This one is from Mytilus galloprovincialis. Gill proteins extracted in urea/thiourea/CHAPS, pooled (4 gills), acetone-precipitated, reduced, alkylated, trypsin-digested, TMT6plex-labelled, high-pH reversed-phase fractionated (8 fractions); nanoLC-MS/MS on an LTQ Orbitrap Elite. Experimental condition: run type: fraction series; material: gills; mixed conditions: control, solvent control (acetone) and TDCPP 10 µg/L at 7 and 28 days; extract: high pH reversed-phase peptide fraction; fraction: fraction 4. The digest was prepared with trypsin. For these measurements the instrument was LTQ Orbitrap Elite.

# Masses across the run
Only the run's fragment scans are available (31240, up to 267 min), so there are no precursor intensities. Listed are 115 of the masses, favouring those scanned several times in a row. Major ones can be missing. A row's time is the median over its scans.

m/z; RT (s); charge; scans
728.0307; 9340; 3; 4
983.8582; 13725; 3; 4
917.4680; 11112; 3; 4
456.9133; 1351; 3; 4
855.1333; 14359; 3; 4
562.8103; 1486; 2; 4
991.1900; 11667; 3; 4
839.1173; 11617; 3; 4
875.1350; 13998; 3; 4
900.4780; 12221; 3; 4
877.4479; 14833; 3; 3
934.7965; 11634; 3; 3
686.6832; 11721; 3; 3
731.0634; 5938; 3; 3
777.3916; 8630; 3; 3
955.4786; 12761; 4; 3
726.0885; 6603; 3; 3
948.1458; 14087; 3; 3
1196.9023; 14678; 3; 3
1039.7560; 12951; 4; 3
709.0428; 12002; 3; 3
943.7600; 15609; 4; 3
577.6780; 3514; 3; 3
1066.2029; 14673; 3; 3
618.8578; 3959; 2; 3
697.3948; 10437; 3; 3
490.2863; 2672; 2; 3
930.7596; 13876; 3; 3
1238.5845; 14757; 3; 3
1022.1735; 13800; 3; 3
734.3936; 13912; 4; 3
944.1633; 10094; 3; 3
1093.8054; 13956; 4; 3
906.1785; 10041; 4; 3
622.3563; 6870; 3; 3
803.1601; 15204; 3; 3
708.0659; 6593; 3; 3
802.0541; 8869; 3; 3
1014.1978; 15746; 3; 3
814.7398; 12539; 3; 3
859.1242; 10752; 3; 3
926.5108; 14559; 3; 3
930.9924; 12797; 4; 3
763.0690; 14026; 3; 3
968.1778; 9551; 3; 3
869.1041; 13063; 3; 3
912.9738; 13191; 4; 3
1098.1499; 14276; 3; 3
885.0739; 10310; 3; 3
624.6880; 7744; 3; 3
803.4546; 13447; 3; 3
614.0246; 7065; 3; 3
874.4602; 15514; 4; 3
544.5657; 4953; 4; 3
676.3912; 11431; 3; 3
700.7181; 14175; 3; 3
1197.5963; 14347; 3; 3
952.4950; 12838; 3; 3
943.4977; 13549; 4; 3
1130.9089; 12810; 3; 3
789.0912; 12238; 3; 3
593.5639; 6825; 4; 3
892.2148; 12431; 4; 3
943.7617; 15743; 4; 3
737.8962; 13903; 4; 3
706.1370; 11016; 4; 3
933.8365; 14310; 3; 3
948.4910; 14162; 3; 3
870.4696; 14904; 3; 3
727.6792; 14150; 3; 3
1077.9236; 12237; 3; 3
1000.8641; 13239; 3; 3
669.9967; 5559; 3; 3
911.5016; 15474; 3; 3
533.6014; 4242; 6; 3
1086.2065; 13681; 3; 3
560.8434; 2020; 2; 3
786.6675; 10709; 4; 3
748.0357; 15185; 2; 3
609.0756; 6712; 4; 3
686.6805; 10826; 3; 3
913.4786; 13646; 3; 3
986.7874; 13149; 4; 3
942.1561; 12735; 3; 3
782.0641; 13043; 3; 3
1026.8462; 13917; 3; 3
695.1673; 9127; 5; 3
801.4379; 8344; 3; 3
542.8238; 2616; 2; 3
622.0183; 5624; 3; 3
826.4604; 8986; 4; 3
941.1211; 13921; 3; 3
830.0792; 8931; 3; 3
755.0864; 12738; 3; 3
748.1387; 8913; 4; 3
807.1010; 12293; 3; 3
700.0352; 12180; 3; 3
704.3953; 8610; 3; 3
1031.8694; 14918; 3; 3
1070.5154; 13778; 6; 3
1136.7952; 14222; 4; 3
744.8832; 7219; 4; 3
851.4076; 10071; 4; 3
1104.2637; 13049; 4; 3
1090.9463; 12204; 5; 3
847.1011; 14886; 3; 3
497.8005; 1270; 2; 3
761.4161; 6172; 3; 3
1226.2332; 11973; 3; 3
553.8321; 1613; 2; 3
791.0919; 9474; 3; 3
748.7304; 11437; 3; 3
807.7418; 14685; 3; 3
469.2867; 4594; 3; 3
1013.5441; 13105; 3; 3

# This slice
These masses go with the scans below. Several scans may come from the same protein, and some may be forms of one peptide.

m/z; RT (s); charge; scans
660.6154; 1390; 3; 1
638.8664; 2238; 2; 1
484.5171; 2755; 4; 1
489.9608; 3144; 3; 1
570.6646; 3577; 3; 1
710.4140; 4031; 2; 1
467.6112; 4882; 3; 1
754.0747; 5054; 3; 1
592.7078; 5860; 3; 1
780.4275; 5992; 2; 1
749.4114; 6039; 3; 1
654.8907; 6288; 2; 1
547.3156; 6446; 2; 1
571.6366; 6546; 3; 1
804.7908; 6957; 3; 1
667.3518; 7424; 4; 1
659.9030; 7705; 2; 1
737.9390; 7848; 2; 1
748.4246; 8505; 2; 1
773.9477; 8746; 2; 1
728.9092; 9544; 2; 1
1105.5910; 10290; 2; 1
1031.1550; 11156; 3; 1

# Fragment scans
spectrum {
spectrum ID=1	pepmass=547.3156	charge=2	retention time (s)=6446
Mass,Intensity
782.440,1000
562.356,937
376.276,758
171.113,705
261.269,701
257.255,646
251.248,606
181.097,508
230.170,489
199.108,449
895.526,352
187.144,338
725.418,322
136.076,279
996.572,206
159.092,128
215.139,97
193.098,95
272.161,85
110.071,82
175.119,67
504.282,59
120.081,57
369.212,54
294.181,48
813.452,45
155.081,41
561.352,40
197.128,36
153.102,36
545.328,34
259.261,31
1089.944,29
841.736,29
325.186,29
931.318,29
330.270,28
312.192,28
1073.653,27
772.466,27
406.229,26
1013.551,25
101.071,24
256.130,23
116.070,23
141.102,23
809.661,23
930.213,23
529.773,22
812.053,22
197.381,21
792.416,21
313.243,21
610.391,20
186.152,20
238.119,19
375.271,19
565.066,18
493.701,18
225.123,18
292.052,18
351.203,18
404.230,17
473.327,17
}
First choice: PTLGYWK[+229.1629]
Estimated probability: 0.99
Fragment ions:
mz,ion
782.440,y4
562.356,y2
376.276,y1
171.113,a2
181.097,b2-H2O
230.170,whole tag
199.108,b2
895.526,y5
187.144,internal-TL-CO
725.418,y3
136.076,immonium Y
996.572,y6
159.092,immonium W
215.139,internal-TL
272.161,internal-TLG
369.212,b4
294.181,b3-H2O
197.128,internal-TL-H2O
545.328,y2-NH3
312.192,b3
351.203,b4-H2O

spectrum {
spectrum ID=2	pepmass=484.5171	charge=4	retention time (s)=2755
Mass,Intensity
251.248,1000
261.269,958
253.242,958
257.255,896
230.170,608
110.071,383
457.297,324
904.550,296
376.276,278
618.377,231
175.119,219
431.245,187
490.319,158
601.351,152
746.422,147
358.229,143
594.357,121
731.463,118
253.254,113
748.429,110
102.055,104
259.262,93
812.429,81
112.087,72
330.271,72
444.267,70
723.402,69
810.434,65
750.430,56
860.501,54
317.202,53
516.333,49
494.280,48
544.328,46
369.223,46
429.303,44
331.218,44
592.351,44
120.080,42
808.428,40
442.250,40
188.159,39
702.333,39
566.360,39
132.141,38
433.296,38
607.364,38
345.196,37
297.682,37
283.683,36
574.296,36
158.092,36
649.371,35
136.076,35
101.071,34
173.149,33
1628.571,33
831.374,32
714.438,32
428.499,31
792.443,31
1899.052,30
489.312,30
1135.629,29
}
First choice: [+229.1629]-SNLGK[+229.1629]EEEMQRR
Estimated probability: 0.90
Fragment ions:
mz,ion
230.170,whole tag
175.119,y1
431.245,b2
601.351,b4
102.055,immonium E
112.087,immonium R-NH3
317.202,b1
516.333,a3
544.328,b3
331.218,y2
442.250,y3-NH3
702.333,y5-NH3
158.092,y1-NH3
101.071,immonium Q
831.374,y6-NH3

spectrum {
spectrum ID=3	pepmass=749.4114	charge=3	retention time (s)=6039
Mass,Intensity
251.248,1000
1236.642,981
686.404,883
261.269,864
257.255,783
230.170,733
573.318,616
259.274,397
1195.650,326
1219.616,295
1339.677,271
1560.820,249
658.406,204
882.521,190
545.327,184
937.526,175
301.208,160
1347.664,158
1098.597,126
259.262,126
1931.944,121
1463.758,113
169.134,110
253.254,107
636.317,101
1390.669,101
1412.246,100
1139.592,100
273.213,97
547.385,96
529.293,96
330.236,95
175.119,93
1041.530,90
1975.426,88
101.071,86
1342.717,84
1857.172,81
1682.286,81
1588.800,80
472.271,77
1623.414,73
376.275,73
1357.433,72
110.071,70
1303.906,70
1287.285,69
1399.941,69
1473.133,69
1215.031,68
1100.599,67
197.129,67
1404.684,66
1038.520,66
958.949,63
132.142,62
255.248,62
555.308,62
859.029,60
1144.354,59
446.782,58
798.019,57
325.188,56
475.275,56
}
First choice: [+229.1629]-QGGTIPVQPSDEFEK[+229.1629]R
Estimated probability: 0.99
Fragment ions:
mz,ion
1236.642,y8
686.404,b5
230.170,whole tag
573.318,b4
1219.616,y8-NH3
1560.820,y11
658.406,a5
882.521,b7
545.327,a4
937.526,y5
1347.664,y9-NH3
1463.758,y10
1139.592,y7
330.236,a1
175.119,y1
101.071,immonium Q
472.271,b3
555.308,b4-H2O
325.188,internal-PVQ

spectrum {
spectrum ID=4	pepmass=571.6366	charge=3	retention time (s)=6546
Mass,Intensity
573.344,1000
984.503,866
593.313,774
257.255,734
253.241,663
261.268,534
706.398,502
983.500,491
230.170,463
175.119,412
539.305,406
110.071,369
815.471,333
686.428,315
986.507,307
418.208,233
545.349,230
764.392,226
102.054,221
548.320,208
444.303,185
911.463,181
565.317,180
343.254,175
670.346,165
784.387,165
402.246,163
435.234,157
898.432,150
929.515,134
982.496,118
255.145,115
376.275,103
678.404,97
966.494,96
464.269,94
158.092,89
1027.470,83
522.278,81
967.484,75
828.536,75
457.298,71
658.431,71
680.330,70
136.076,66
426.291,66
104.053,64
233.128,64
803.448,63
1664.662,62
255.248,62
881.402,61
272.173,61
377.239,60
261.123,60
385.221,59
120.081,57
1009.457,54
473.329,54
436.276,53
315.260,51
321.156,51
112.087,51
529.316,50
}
First choice: [+229.1629]-ITEIENNMHNLR
Estimated probability: 0.99
Fragment ions:
mz,ion
573.344,b3
230.170,whole tag
175.119,y1
539.305,y4
110.071,immonium H
815.471,b5
686.428,b4
545.349,a3
102.054,immonium E
444.303,b2
343.254,b1
670.346,y5
784.387,y6
402.246,y3
898.432,y7
929.515,b6
158.092,y1-NH3
1027.470,y8
522.278,y4-NH3
658.431,a4
426.291,b2-H2O
104.053,immonium M
881.402,y7-NH3
385.221,y3-NH3
1009.457,y8-H2O
315.260,a1
112.087,immonium R-NH3

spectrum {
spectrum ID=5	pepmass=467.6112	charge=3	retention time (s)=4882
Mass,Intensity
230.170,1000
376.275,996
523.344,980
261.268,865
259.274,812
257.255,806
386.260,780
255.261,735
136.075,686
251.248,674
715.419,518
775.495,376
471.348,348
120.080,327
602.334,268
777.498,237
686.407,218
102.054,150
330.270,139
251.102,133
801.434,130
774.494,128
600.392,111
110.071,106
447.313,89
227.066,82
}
First choice: LK[+229.1629]EDYFK[+229.1629]
Estimated probability: 0.99
Fragment ions:
mz,ion
230.170,whole tag
376.275,y1
523.344,y2
136.075,immonium Y
715.419,b4
471.348,b2
120.080,immonium F
602.334,internal-K[+229.1629]ED
686.407,y3
102.054,immonium E
801.434,y4
600.392,b3

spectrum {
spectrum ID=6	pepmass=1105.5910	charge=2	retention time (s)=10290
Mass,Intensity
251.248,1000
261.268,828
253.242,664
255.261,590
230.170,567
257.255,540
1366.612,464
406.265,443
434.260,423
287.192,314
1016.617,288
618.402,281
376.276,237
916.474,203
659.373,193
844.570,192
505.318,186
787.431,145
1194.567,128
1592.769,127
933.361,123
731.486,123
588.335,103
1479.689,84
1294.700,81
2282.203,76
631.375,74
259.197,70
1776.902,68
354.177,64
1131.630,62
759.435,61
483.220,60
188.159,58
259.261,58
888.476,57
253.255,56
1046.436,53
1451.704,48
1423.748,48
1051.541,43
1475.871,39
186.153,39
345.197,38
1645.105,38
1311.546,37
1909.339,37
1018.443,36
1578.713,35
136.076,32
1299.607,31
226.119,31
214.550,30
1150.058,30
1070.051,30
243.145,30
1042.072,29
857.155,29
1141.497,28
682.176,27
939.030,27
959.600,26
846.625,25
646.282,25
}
First choice: [+229.1629]-GFPGAQEYDGDLLLEK[+229.1629]
Estimated probability: 0.99
Fragment ions:
mz,ion
230.170,whole tag
1366.612,b11
406.265,a2
434.260,b2
287.192,b1
1016.617,y7
618.402,y3
376.276,y1
916.474,b7
659.373,b5
844.570,y5
505.318,y2
787.431,b6
1194.567,b9
1592.769,b13
731.486,y4
588.335,b4
1479.689,b12
1294.700,y9
631.375,a5
259.197,a1
354.177,internal-PGAQ
759.435,a6
483.220,internal-PGAQE
888.476,a7
1451.704,a12
1423.748,y10
136.076,immonium Y
226.119,internal-PGA
959.600,y6
646.282,internal-PGAQEY

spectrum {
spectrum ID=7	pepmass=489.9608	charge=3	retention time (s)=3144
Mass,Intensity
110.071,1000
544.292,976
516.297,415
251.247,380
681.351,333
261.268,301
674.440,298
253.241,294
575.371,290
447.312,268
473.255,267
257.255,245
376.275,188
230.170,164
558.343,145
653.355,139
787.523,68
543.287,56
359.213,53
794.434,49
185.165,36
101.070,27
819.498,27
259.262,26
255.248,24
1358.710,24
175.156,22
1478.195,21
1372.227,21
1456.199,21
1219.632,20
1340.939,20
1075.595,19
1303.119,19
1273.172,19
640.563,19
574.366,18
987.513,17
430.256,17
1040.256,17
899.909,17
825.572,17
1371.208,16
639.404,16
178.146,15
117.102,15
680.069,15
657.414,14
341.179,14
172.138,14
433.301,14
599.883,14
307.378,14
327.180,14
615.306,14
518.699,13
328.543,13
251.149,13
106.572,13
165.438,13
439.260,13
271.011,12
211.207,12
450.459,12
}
First choice: [+229.1629]-ENAHLVQAK[+229.1629]
Estimated probability: 0.99
Fragment ions:
mz,ion
110.071,immonium H
544.292,b3
516.297,a3
681.351,b4
674.440,y4
575.371,y3
447.312,y2
473.255,b2
376.275,y1
230.170,whole tag
558.343,y3-NH3
653.355,a4
787.523,y5
359.213,b1
794.434,b5
101.070,immonium Q
657.414,y4-NH3
341.179,b4²⁺
251.149,internal-HL

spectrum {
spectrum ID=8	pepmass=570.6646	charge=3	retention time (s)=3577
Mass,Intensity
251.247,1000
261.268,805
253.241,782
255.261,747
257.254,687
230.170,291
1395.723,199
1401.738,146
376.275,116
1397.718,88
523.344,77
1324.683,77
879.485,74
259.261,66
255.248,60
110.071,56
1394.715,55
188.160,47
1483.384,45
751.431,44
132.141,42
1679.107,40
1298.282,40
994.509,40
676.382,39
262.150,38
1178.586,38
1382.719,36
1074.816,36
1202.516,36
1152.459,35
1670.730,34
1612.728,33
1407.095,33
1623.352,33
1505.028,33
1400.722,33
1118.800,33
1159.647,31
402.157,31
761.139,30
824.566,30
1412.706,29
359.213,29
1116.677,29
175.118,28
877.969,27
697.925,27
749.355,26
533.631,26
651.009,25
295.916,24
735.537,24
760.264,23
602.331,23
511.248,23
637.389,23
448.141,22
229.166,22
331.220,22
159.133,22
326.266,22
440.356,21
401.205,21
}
First choice: [+229.1629]-EK[+229.1629]DQNNFK[+229.1629]
Estimated probability: 0.90
Fragment ions:
mz,ion
230.170,whole tag
376.275,y1
523.344,y2
879.485,y5
751.431,y4
994.509,y6
676.382,y7²⁺
359.213,b1
637.389,y3
331.220,a1

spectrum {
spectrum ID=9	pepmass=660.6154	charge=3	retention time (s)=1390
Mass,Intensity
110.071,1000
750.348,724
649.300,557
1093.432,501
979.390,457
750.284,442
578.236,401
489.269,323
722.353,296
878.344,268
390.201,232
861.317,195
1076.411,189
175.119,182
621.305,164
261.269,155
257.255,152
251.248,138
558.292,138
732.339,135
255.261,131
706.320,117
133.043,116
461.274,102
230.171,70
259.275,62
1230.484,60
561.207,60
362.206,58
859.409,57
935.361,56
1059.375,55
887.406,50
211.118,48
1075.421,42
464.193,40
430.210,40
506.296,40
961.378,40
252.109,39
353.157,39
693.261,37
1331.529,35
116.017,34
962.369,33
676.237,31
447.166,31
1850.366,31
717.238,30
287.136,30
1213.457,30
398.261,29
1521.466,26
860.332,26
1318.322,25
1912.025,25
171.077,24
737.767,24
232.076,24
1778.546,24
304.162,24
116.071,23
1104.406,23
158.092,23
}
First choice: [+229.1629]-C[+57.0215]VC[+57.0215]THNTQGDNC[+57.0215]ER
Estimated probability: 0.99
Fragment ions:
mz,ion
110.071,immonium H
750.348,b4
649.300,b3
1093.432,y9
979.390,y8
750.284,y6
578.236,y4
489.269,b2
722.353,a4
878.344,y7
390.201,b1
861.317,y7-NH3
1076.411,y9-NH3
175.119,y1
621.305,a3
732.339,b4-H2O
133.043,immonium C(cam)
461.274,a2
230.171,whole tag
1230.484,y10
561.207,y4-NH3
362.206,a1
859.409,a5
887.406,b5
1075.421,y9-H2O
464.193,y3
961.378,y8-H2O
252.109,internal-HN
353.157,internal-THN
693.261,y5
1331.529,y11
962.369,y8-NH3
676.237,y5-NH3
447.166,y3-NH3
287.136,y2-NH3
1213.457,y10-NH3
860.332,y7-H2O
304.162,y2
158.092,y1-NH3

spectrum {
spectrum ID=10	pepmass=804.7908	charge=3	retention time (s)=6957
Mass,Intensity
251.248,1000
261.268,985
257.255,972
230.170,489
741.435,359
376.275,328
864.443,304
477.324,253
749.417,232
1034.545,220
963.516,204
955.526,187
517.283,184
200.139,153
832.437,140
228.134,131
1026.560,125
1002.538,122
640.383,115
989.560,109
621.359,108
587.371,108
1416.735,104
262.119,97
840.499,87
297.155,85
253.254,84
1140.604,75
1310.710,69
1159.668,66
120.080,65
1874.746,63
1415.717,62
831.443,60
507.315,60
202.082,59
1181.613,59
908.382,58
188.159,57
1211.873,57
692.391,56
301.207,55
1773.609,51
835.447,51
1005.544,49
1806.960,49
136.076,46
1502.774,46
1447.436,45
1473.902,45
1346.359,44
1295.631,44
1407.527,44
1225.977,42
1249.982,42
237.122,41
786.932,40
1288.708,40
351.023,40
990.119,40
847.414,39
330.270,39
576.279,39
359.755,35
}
First choice: [+229.1629]-ATDK[+229.1629]DIGINADVTYTK[+229.1629]
Estimated probability: 0.99
Fragment ions:
mz,ion
230.170,whole tag
741.435,y4
376.275,y1
477.324,y2
955.526,y6
517.283,b3
1026.560,y7
640.383,y3
989.560,b5
840.499,y5
1140.604,y8
1310.710,y10
1159.668,b7
301.207,b1
136.076,immonium Y
786.932,b11²⁺

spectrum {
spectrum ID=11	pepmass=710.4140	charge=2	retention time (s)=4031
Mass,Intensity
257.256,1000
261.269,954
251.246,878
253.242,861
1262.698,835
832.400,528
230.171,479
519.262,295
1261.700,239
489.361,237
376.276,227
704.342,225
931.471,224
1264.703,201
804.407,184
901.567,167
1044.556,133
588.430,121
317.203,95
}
First choice: [+229.1629]-SSDGQQVLK[+229.1629]
Estimated probability: 0.99
Fragment ions:
mz,ion
832.400,b6
230.171,whole tag
519.262,b3
489.361,y2
376.276,y1
704.342,b5
931.471,b7
804.407,a6
901.567,y6
1044.556,b8
588.430,y3
317.203,b1

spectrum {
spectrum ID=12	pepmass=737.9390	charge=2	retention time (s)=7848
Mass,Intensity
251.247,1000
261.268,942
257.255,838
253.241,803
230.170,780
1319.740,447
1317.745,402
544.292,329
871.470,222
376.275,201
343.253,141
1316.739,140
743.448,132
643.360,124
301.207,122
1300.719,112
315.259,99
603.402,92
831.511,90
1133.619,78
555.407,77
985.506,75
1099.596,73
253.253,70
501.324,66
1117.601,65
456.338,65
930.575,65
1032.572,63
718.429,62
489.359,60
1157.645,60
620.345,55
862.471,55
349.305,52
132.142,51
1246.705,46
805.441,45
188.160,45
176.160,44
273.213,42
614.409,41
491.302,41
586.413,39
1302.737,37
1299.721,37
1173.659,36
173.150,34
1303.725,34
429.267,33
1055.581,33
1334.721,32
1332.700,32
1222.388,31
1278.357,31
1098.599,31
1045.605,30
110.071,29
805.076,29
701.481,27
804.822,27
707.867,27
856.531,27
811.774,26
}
First choice: [+229.1629]-AQDVLDNLK[+229.1629] selected as M+1
Estimated probability: 0.99
Fragment ions:
mz,ion
230.170,whole tag
544.292,b3
871.470,b6
376.275,y1
643.360,b4
301.207,b1
603.402,y3
831.511,y5
985.506,b7
1099.596,b8 13C
930.575,y6
718.429,y4
489.359,y2
273.213,a1
1173.659,y8
429.267,b2
1098.599,b8
1045.605,y7

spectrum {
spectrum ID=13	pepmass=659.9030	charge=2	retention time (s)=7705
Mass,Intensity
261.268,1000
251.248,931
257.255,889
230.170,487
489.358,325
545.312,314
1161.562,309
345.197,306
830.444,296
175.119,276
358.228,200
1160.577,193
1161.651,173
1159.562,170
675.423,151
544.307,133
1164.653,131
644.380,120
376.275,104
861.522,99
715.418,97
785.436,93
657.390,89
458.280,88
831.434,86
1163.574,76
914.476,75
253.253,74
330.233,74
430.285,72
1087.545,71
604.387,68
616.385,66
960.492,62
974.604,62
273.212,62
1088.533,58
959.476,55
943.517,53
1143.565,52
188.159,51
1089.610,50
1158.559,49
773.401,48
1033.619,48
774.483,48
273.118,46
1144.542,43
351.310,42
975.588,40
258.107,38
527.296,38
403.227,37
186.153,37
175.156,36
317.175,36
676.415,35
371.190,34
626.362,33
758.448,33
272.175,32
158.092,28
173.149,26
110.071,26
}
First choice: [+229.1629]-DLSVADLK[+229.1629]
Estimated probability: 0.99
Fragment ions:
mz,ion
230.170,whole tag
489.358,y2
545.312,b3
345.197,b1
830.444,b6
675.423,y4
644.380,b4
376.275,y1
861.522,y6
715.418,b5
458.280,b2
430.285,a2
604.387,y3
616.385,a4
974.604,y7

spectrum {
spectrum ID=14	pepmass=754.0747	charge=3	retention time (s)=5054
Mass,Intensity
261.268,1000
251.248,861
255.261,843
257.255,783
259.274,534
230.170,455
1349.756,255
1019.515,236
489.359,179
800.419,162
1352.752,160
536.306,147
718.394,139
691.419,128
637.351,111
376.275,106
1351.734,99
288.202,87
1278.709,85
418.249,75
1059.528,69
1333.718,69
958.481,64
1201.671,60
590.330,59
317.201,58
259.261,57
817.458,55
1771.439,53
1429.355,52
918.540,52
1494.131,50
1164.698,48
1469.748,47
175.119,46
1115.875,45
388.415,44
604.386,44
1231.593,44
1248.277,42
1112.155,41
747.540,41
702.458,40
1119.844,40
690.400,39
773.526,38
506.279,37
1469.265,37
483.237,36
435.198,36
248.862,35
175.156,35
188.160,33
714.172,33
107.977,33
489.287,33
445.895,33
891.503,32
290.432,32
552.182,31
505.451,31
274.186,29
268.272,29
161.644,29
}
First choice: [+229.1629]-DK[+229.1629]VVEGDTGTYTC[+57.0215]K[+229.1629]
Estimated probability: 0.90
Fragment ions:
mz,ion
230.170,whole tag
800.419,y4
536.306,y2
637.351,y3
376.275,y1
1059.528,y7
958.481,y6
1201.671,b7
317.201,a1
1231.593,y9
702.458,b2
773.526,a3

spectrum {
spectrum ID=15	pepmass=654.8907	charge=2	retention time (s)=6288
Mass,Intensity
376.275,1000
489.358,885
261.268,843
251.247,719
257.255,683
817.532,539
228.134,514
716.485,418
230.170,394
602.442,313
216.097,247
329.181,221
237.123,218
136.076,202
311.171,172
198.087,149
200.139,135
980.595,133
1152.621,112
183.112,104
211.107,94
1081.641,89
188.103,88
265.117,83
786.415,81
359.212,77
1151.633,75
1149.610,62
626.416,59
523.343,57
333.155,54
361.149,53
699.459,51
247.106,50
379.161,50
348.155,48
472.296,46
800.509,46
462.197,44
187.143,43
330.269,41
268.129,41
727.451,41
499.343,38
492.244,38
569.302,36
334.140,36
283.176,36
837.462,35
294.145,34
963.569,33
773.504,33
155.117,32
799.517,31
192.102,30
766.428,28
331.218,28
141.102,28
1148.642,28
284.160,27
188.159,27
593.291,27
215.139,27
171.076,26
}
First choice: INTYTNLIK[+229.1629]
Estimated probability: 0.99
Fragment ions:
mz,ion
376.275,y1
489.358,y2
817.532,y5
228.134,b2
716.485,y4
230.170,whole tag
602.442,y3
216.097,internal-NT
329.181,b3
237.123,internal-TY-CO
136.076,immonium Y
311.171,b3-H2O
198.087,internal-NT-H2O
200.139,a2
980.595,y6
211.107,b2-NH3
1081.641,y7
188.103,internal-NT-CO
265.117,internal-TY
361.149,internal-NTY-H2O
699.459,y4-NH3
247.106,internal-TY-H2O
379.161,internal-NTY
800.509,y5-NH3
492.244,b4
963.569,y6-NH3
799.517,y5-H2O
593.291,b5

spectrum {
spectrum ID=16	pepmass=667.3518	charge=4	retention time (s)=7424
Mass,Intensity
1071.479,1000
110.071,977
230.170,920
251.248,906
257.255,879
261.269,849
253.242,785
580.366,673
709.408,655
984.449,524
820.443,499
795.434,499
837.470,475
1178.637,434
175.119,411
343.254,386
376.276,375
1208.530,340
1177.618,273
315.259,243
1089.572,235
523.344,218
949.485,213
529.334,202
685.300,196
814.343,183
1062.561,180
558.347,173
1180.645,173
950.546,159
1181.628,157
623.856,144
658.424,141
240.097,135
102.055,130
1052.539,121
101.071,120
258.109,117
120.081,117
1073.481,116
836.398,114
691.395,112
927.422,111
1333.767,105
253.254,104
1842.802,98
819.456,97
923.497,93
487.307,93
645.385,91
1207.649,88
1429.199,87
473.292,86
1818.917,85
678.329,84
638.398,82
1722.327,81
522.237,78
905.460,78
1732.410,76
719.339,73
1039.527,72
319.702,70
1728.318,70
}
First choice: [+229.1629]-ISGASEK[+229.1629]DIVHSGLEYSMER
Estimated probability: 0.99
Fragment ions:
mz,ion
1071.479,y9
110.071,immonium H
230.170,whole tag
984.449,y8
175.119,y1
343.254,b1
1208.530,y10
315.259,a1
685.300,y5
814.343,y6
558.347,b4
623.856,b8²⁺
102.055,immonium E
927.422,y7
487.307,b3
645.385,b5
522.237,y4

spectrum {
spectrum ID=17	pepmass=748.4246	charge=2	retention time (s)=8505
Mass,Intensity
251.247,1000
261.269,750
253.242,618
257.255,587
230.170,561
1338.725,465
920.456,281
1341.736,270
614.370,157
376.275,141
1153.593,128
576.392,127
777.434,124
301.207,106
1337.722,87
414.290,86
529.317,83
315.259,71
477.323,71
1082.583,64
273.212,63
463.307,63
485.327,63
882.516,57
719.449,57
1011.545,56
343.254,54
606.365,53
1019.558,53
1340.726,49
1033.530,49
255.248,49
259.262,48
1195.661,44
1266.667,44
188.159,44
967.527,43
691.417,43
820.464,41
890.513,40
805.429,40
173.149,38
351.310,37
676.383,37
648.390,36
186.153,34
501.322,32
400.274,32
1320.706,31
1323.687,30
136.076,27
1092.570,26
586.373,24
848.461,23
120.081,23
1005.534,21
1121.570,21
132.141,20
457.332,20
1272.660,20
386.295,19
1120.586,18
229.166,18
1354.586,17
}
First choice: [+229.1629]-LGEFEDLSK[+229.1629]
Estimated probability: 0.99
Fragment ions:
mz,ion
230.170,whole tag
920.456,b6
376.275,y1
1153.593,y8
576.392,y3
777.434,a5
529.317,b3
315.259,a1
463.307,y2
343.254,b1
1033.530,b7
967.527,y6
691.417,y4
820.464,y5
805.429,b5
676.383,b4
648.390,a4
501.322,a3
400.274,b2
120.081,immonium F

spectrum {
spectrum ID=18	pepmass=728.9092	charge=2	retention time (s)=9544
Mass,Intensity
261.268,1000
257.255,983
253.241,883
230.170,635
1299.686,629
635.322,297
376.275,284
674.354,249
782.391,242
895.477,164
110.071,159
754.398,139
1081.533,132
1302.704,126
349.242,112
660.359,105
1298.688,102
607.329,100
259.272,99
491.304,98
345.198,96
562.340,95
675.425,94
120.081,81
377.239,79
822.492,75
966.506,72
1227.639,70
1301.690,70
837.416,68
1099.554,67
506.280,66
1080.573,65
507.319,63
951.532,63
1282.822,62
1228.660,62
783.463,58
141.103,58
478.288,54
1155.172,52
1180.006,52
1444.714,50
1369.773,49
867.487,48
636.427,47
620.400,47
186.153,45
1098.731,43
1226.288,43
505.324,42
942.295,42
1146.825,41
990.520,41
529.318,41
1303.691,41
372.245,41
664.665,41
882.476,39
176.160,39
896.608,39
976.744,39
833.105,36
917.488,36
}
First choice: [+229.1629]-FEEFLADK[+229.1629]
Estimated probability: 0.99
Fragment ions:
mz,ion
230.170,whole tag
635.322,b3
376.275,y1
782.391,b4
895.477,b5
754.398,a4
1081.533,b7
349.242,a1
607.329,a3
491.304,y2
562.340,y3
675.425,y4
120.081,immonium F
377.239,b1
822.492,y5
966.506,b6
506.280,b2
1080.573,y7
951.532,y6
478.288,a2

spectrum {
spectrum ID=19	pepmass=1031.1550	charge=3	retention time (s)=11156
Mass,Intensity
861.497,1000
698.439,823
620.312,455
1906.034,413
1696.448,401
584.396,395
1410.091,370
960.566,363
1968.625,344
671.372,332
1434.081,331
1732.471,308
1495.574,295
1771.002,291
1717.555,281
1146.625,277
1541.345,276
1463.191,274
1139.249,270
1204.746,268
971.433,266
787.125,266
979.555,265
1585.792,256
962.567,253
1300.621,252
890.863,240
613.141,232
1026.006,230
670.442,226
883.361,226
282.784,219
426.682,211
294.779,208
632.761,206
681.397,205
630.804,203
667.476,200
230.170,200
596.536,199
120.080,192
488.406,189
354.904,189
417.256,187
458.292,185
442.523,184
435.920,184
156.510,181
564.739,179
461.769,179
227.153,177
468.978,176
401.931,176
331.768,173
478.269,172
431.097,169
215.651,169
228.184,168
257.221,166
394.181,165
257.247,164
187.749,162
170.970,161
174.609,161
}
First choice: [+229.1629]-LLQNYVGEDFEDVQYEQGDGPGFSR
Estimated probability: 0.90
Fragment ions:
mz,ion
861.497,b5
698.439,b4
620.312,y6
584.396,b3
960.566,b6
1146.625,b8
670.442,a4
230.170,whole tag
120.080,immonium F

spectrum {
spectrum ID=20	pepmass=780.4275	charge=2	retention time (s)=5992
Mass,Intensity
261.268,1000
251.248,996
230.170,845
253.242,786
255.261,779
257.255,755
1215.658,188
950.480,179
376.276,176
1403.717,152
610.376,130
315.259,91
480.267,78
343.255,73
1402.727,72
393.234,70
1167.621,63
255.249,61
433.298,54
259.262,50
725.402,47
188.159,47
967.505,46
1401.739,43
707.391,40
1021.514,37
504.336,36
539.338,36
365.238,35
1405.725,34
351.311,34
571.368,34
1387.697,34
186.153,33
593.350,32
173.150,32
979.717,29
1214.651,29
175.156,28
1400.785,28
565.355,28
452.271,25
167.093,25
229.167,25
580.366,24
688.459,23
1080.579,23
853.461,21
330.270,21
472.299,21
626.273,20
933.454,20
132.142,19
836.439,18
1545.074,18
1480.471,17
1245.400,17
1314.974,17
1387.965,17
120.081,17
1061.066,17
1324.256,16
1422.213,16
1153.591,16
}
First choice: [+229.1629]-YSLNQDAYK[+229.1629]
Estimated probability: 0.90
Fragment ions:
mz,ion
230.170,whole tag
950.480,b6
376.276,y1
610.376,y3
480.267,b2
393.234,b1
1167.621,y8
725.402,y4
967.505,y6
707.391,b4
1021.514,b7
539.338,y2
365.238,a1
593.350,b3
565.355,a3
452.271,a2
1080.579,y7
853.461,y5
933.454,b6-NH3
836.439,y5-NH3

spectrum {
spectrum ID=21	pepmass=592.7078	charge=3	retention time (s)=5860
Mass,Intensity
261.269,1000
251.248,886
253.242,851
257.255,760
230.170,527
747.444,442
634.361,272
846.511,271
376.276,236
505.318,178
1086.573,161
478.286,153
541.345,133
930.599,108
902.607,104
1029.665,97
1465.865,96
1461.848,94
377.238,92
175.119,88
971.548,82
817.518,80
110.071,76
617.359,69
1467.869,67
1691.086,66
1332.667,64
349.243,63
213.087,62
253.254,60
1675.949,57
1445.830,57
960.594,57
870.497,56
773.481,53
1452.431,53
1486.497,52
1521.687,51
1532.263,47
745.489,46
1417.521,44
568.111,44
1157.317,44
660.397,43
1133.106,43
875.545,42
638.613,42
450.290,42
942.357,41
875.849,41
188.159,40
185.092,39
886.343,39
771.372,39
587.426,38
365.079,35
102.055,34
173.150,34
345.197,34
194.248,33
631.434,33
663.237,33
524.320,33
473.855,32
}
First choice: [+229.1629]-K[+229.1629]ETIVLEEK[+229.1629]
Estimated probability: 0.99
Fragment ions:
mz,ion
230.170,whole tag
747.444,y4
634.361,y3
846.511,y5
376.276,y1
505.318,y2
930.599,b4
902.607,a4
1029.665,b5
817.518,b3
587.426,b1
102.055,immonium E

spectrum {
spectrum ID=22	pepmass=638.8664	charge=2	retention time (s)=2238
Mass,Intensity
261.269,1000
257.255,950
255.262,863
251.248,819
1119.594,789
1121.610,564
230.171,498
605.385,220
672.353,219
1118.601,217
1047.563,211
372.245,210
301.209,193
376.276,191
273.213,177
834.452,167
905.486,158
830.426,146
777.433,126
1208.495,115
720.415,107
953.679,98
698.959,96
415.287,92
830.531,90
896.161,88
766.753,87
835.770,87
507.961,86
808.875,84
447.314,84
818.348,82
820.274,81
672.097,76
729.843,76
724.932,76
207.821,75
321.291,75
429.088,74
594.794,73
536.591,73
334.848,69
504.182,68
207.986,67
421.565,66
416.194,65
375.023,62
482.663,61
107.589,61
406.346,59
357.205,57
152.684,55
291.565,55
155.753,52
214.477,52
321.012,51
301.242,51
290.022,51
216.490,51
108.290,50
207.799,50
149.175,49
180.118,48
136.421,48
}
First choice: [+229.1629]-AAAGGDSAAK[+229.1629]
Estimated probability: 0.99
Fragment ions:
mz,ion
230.171,whole tag
605.385,y4
672.353,b6
372.245,b2
301.209,b1
376.276,y1
273.213,a1
834.452,y7
905.486,y8
830.426,b8
777.433,y6
720.415,y5
415.287,a3
447.314,y2

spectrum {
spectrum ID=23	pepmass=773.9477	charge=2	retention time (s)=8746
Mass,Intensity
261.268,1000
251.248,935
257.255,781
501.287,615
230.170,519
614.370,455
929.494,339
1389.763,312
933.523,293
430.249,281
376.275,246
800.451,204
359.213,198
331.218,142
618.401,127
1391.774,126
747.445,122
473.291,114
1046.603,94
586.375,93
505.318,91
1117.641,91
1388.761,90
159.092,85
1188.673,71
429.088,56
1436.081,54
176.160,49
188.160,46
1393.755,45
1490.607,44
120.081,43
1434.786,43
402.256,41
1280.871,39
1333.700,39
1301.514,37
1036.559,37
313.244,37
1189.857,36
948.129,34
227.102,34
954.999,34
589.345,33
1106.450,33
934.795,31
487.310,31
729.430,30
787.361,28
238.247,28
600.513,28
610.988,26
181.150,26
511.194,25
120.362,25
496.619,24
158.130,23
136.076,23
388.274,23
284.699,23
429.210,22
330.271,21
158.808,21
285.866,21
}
First choice: [+229.1629]-EAAIWELEK[+229.1629]
Estimated probability: 0.99
Fragment ions:
mz,ion
501.287,b3
230.170,whole tag
614.370,b4
929.494,b6
933.523,y5
430.249,b2
376.275,y1
800.451,b5
359.213,b1
331.218,a1
618.401,y3
747.445,y4
473.291,a3
1046.603,y6
586.375,a4
505.318,y2
1117.641,y7
159.092,immonium W
1188.673,y8
402.256,a2
487.310,y2-H2O
729.430,y4-H2O
429.210,internal-IWE

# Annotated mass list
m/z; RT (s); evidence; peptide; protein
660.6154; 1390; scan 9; [+229.1629]-C[+57.0215]VC[+57.0215]THNTQGDNC[+57.0215]ER; Laminin, beta 1 (A0A8B6D042)
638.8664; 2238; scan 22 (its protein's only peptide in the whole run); [+229.1629]-AAAGGDSAAK[+229.1629]; Uncharacterized protein (A0A8B6FF45) (rests on one peptide)
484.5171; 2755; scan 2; [+229.1629]-SNLGK[+229.1629]EEEMQRR; STE20-like kinase (A0A8B6CCH4)
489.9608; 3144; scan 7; [+229.1629]-ENAHLVQAK[+229.1629]; glutamate dehydrogenase [NAD(P)(+)] (A0A8B6DR79)
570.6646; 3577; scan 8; [+229.1629]-EK[+229.1629]DQNNFK[+229.1629]; Ig-like domain-containing protein (A0A8B6GQQ8)
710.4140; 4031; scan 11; [+229.1629]-SSDGQQVLK[+229.1629]; Uncharacterized protein (A0A8B6HIH3)
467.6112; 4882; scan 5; LK[+229.1629]EDYFK[+229.1629]; glutathione transferase (A0A8B6CC47)
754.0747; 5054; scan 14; [+229.1629]-DK[+229.1629]VVEGDTGTYTC[+57.0215]K[+229.1629]; Ig-like domain-containing protein (A0A8B6GQQ8)
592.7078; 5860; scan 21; [+229.1629]-K[+229.1629]ETIVLEEK[+229.1629]; STE20-like kinase (A0A8B6CCH4)
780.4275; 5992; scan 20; [+229.1629]-YSLNQDAYK[+229.1629]; Uncharacterized protein (A0A8B6HIH3)
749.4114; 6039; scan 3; [+229.1629]-QGGTIPVQPSDEFEK[+229.1629]R; glutamate dehydrogenase [NAD(P)(+)] (A0A8B6DR79)
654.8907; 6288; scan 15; INTYTNLIK[+229.1629]; Oligomycin sensitivity conferral protein (A0A8B6F8A8)
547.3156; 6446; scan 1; PTLGYWK[+229.1629]; glutathione transferase (A0A8B6CC47)
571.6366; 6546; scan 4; [+229.1629]-ITEIENNMHNLR; Centrosomal protein CEP128 (A0A8B6FR98)
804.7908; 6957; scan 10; [+229.1629]-ATDK[+229.1629]DIGINADVTYTK[+229.1629]; Uncharacterized protein (A0A8B6HIH3)
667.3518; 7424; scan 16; [+229.1629]-ISGASEK[+229.1629]DIVHSGLEYSMER; glutamate dehydrogenase [NAD(P)(+)] (A0A8B6DR79)
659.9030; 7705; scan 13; [+229.1629]-DLSVADLK[+229.1629]; Tubulin-folding cofactor B (A0A8B6E569)
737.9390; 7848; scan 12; [+229.1629]-AQDVLDNLK[+229.1629] selected as M+1; Laminin, beta 1 (A0A8B6D042)
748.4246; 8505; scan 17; [+229.1629]-LGEFEDLSK[+229.1629]; Tubulin-folding cofactor B (A0A8B6E569)
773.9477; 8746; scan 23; [+229.1629]-EAAIWELEK[+229.1629]; STE20-like kinase (A0A8B6CCH4)
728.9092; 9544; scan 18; [+229.1629]-FEEFLADK[+229.1629]; glutathione transferase (A0A8B6CC47)
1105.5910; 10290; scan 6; [+229.1629]-GFPGAQEYDGDLLLEK[+229.1629]; glutamate dehydrogenase [NAD(P)(+)] (A0A8B6DR79)
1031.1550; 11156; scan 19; [+229.1629]-LLQNYVGEDFEDVQYEQGDGPGFSR; glutathione transferase (A0A8B6CC47)

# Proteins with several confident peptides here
- Scans 1, 5, 18 and 19: 4 peptides of glutathione transferase (MGAL_10B052408, A0A8B6CC47). These scans cover residues 2-8, 18-42, 122-128 and 137-144 of its 215 residues.
- Scans 2, 21 and 23: 3 peptides of STE20-like kinase (MGAL_10B065022, A0A8B6CCH4). These scans cover residues 426-434, 1012-1020 and 1081-1092 of its 1271 residues.
- Scans 3, 6, 7 and 16: 4 peptides of glutamate dehydrogenase [NAD(P)(+)] (MGAL_10B037537, A0A8B6DR79). These scans cover residues 344-359, 375-383 and 465-500 of its 542 residues.
- Scans 8 and 14: 2 peptides of Ig-like domain-containing protein (MGAL_10B014430, A0A8B6GQQ8). These scans cover residues 37-50 and 70-77 of its 226 residues.
- Scans 9 and 12: 2 peptides of Laminin, beta 1 (MGAL_10B068290, A0A8B6D042). These scans cover residues 294-307 and 1567-1575 of its 1761 residues.
- Scans 10, 11 and 20: 3 peptides of Uncharacterized protein (MGAL_10B068436, A0A8B6HIH3). These scans cover residues 224-232, 809-824 and 1479-1487 of its 2667 residues.
- Scans 13 and 17: 2 peptides of Tubulin-folding cofactor B (MGAL_10B078236, A0A8B6E569). These scans cover residues 32-39 and 95-103 of its 238 residues.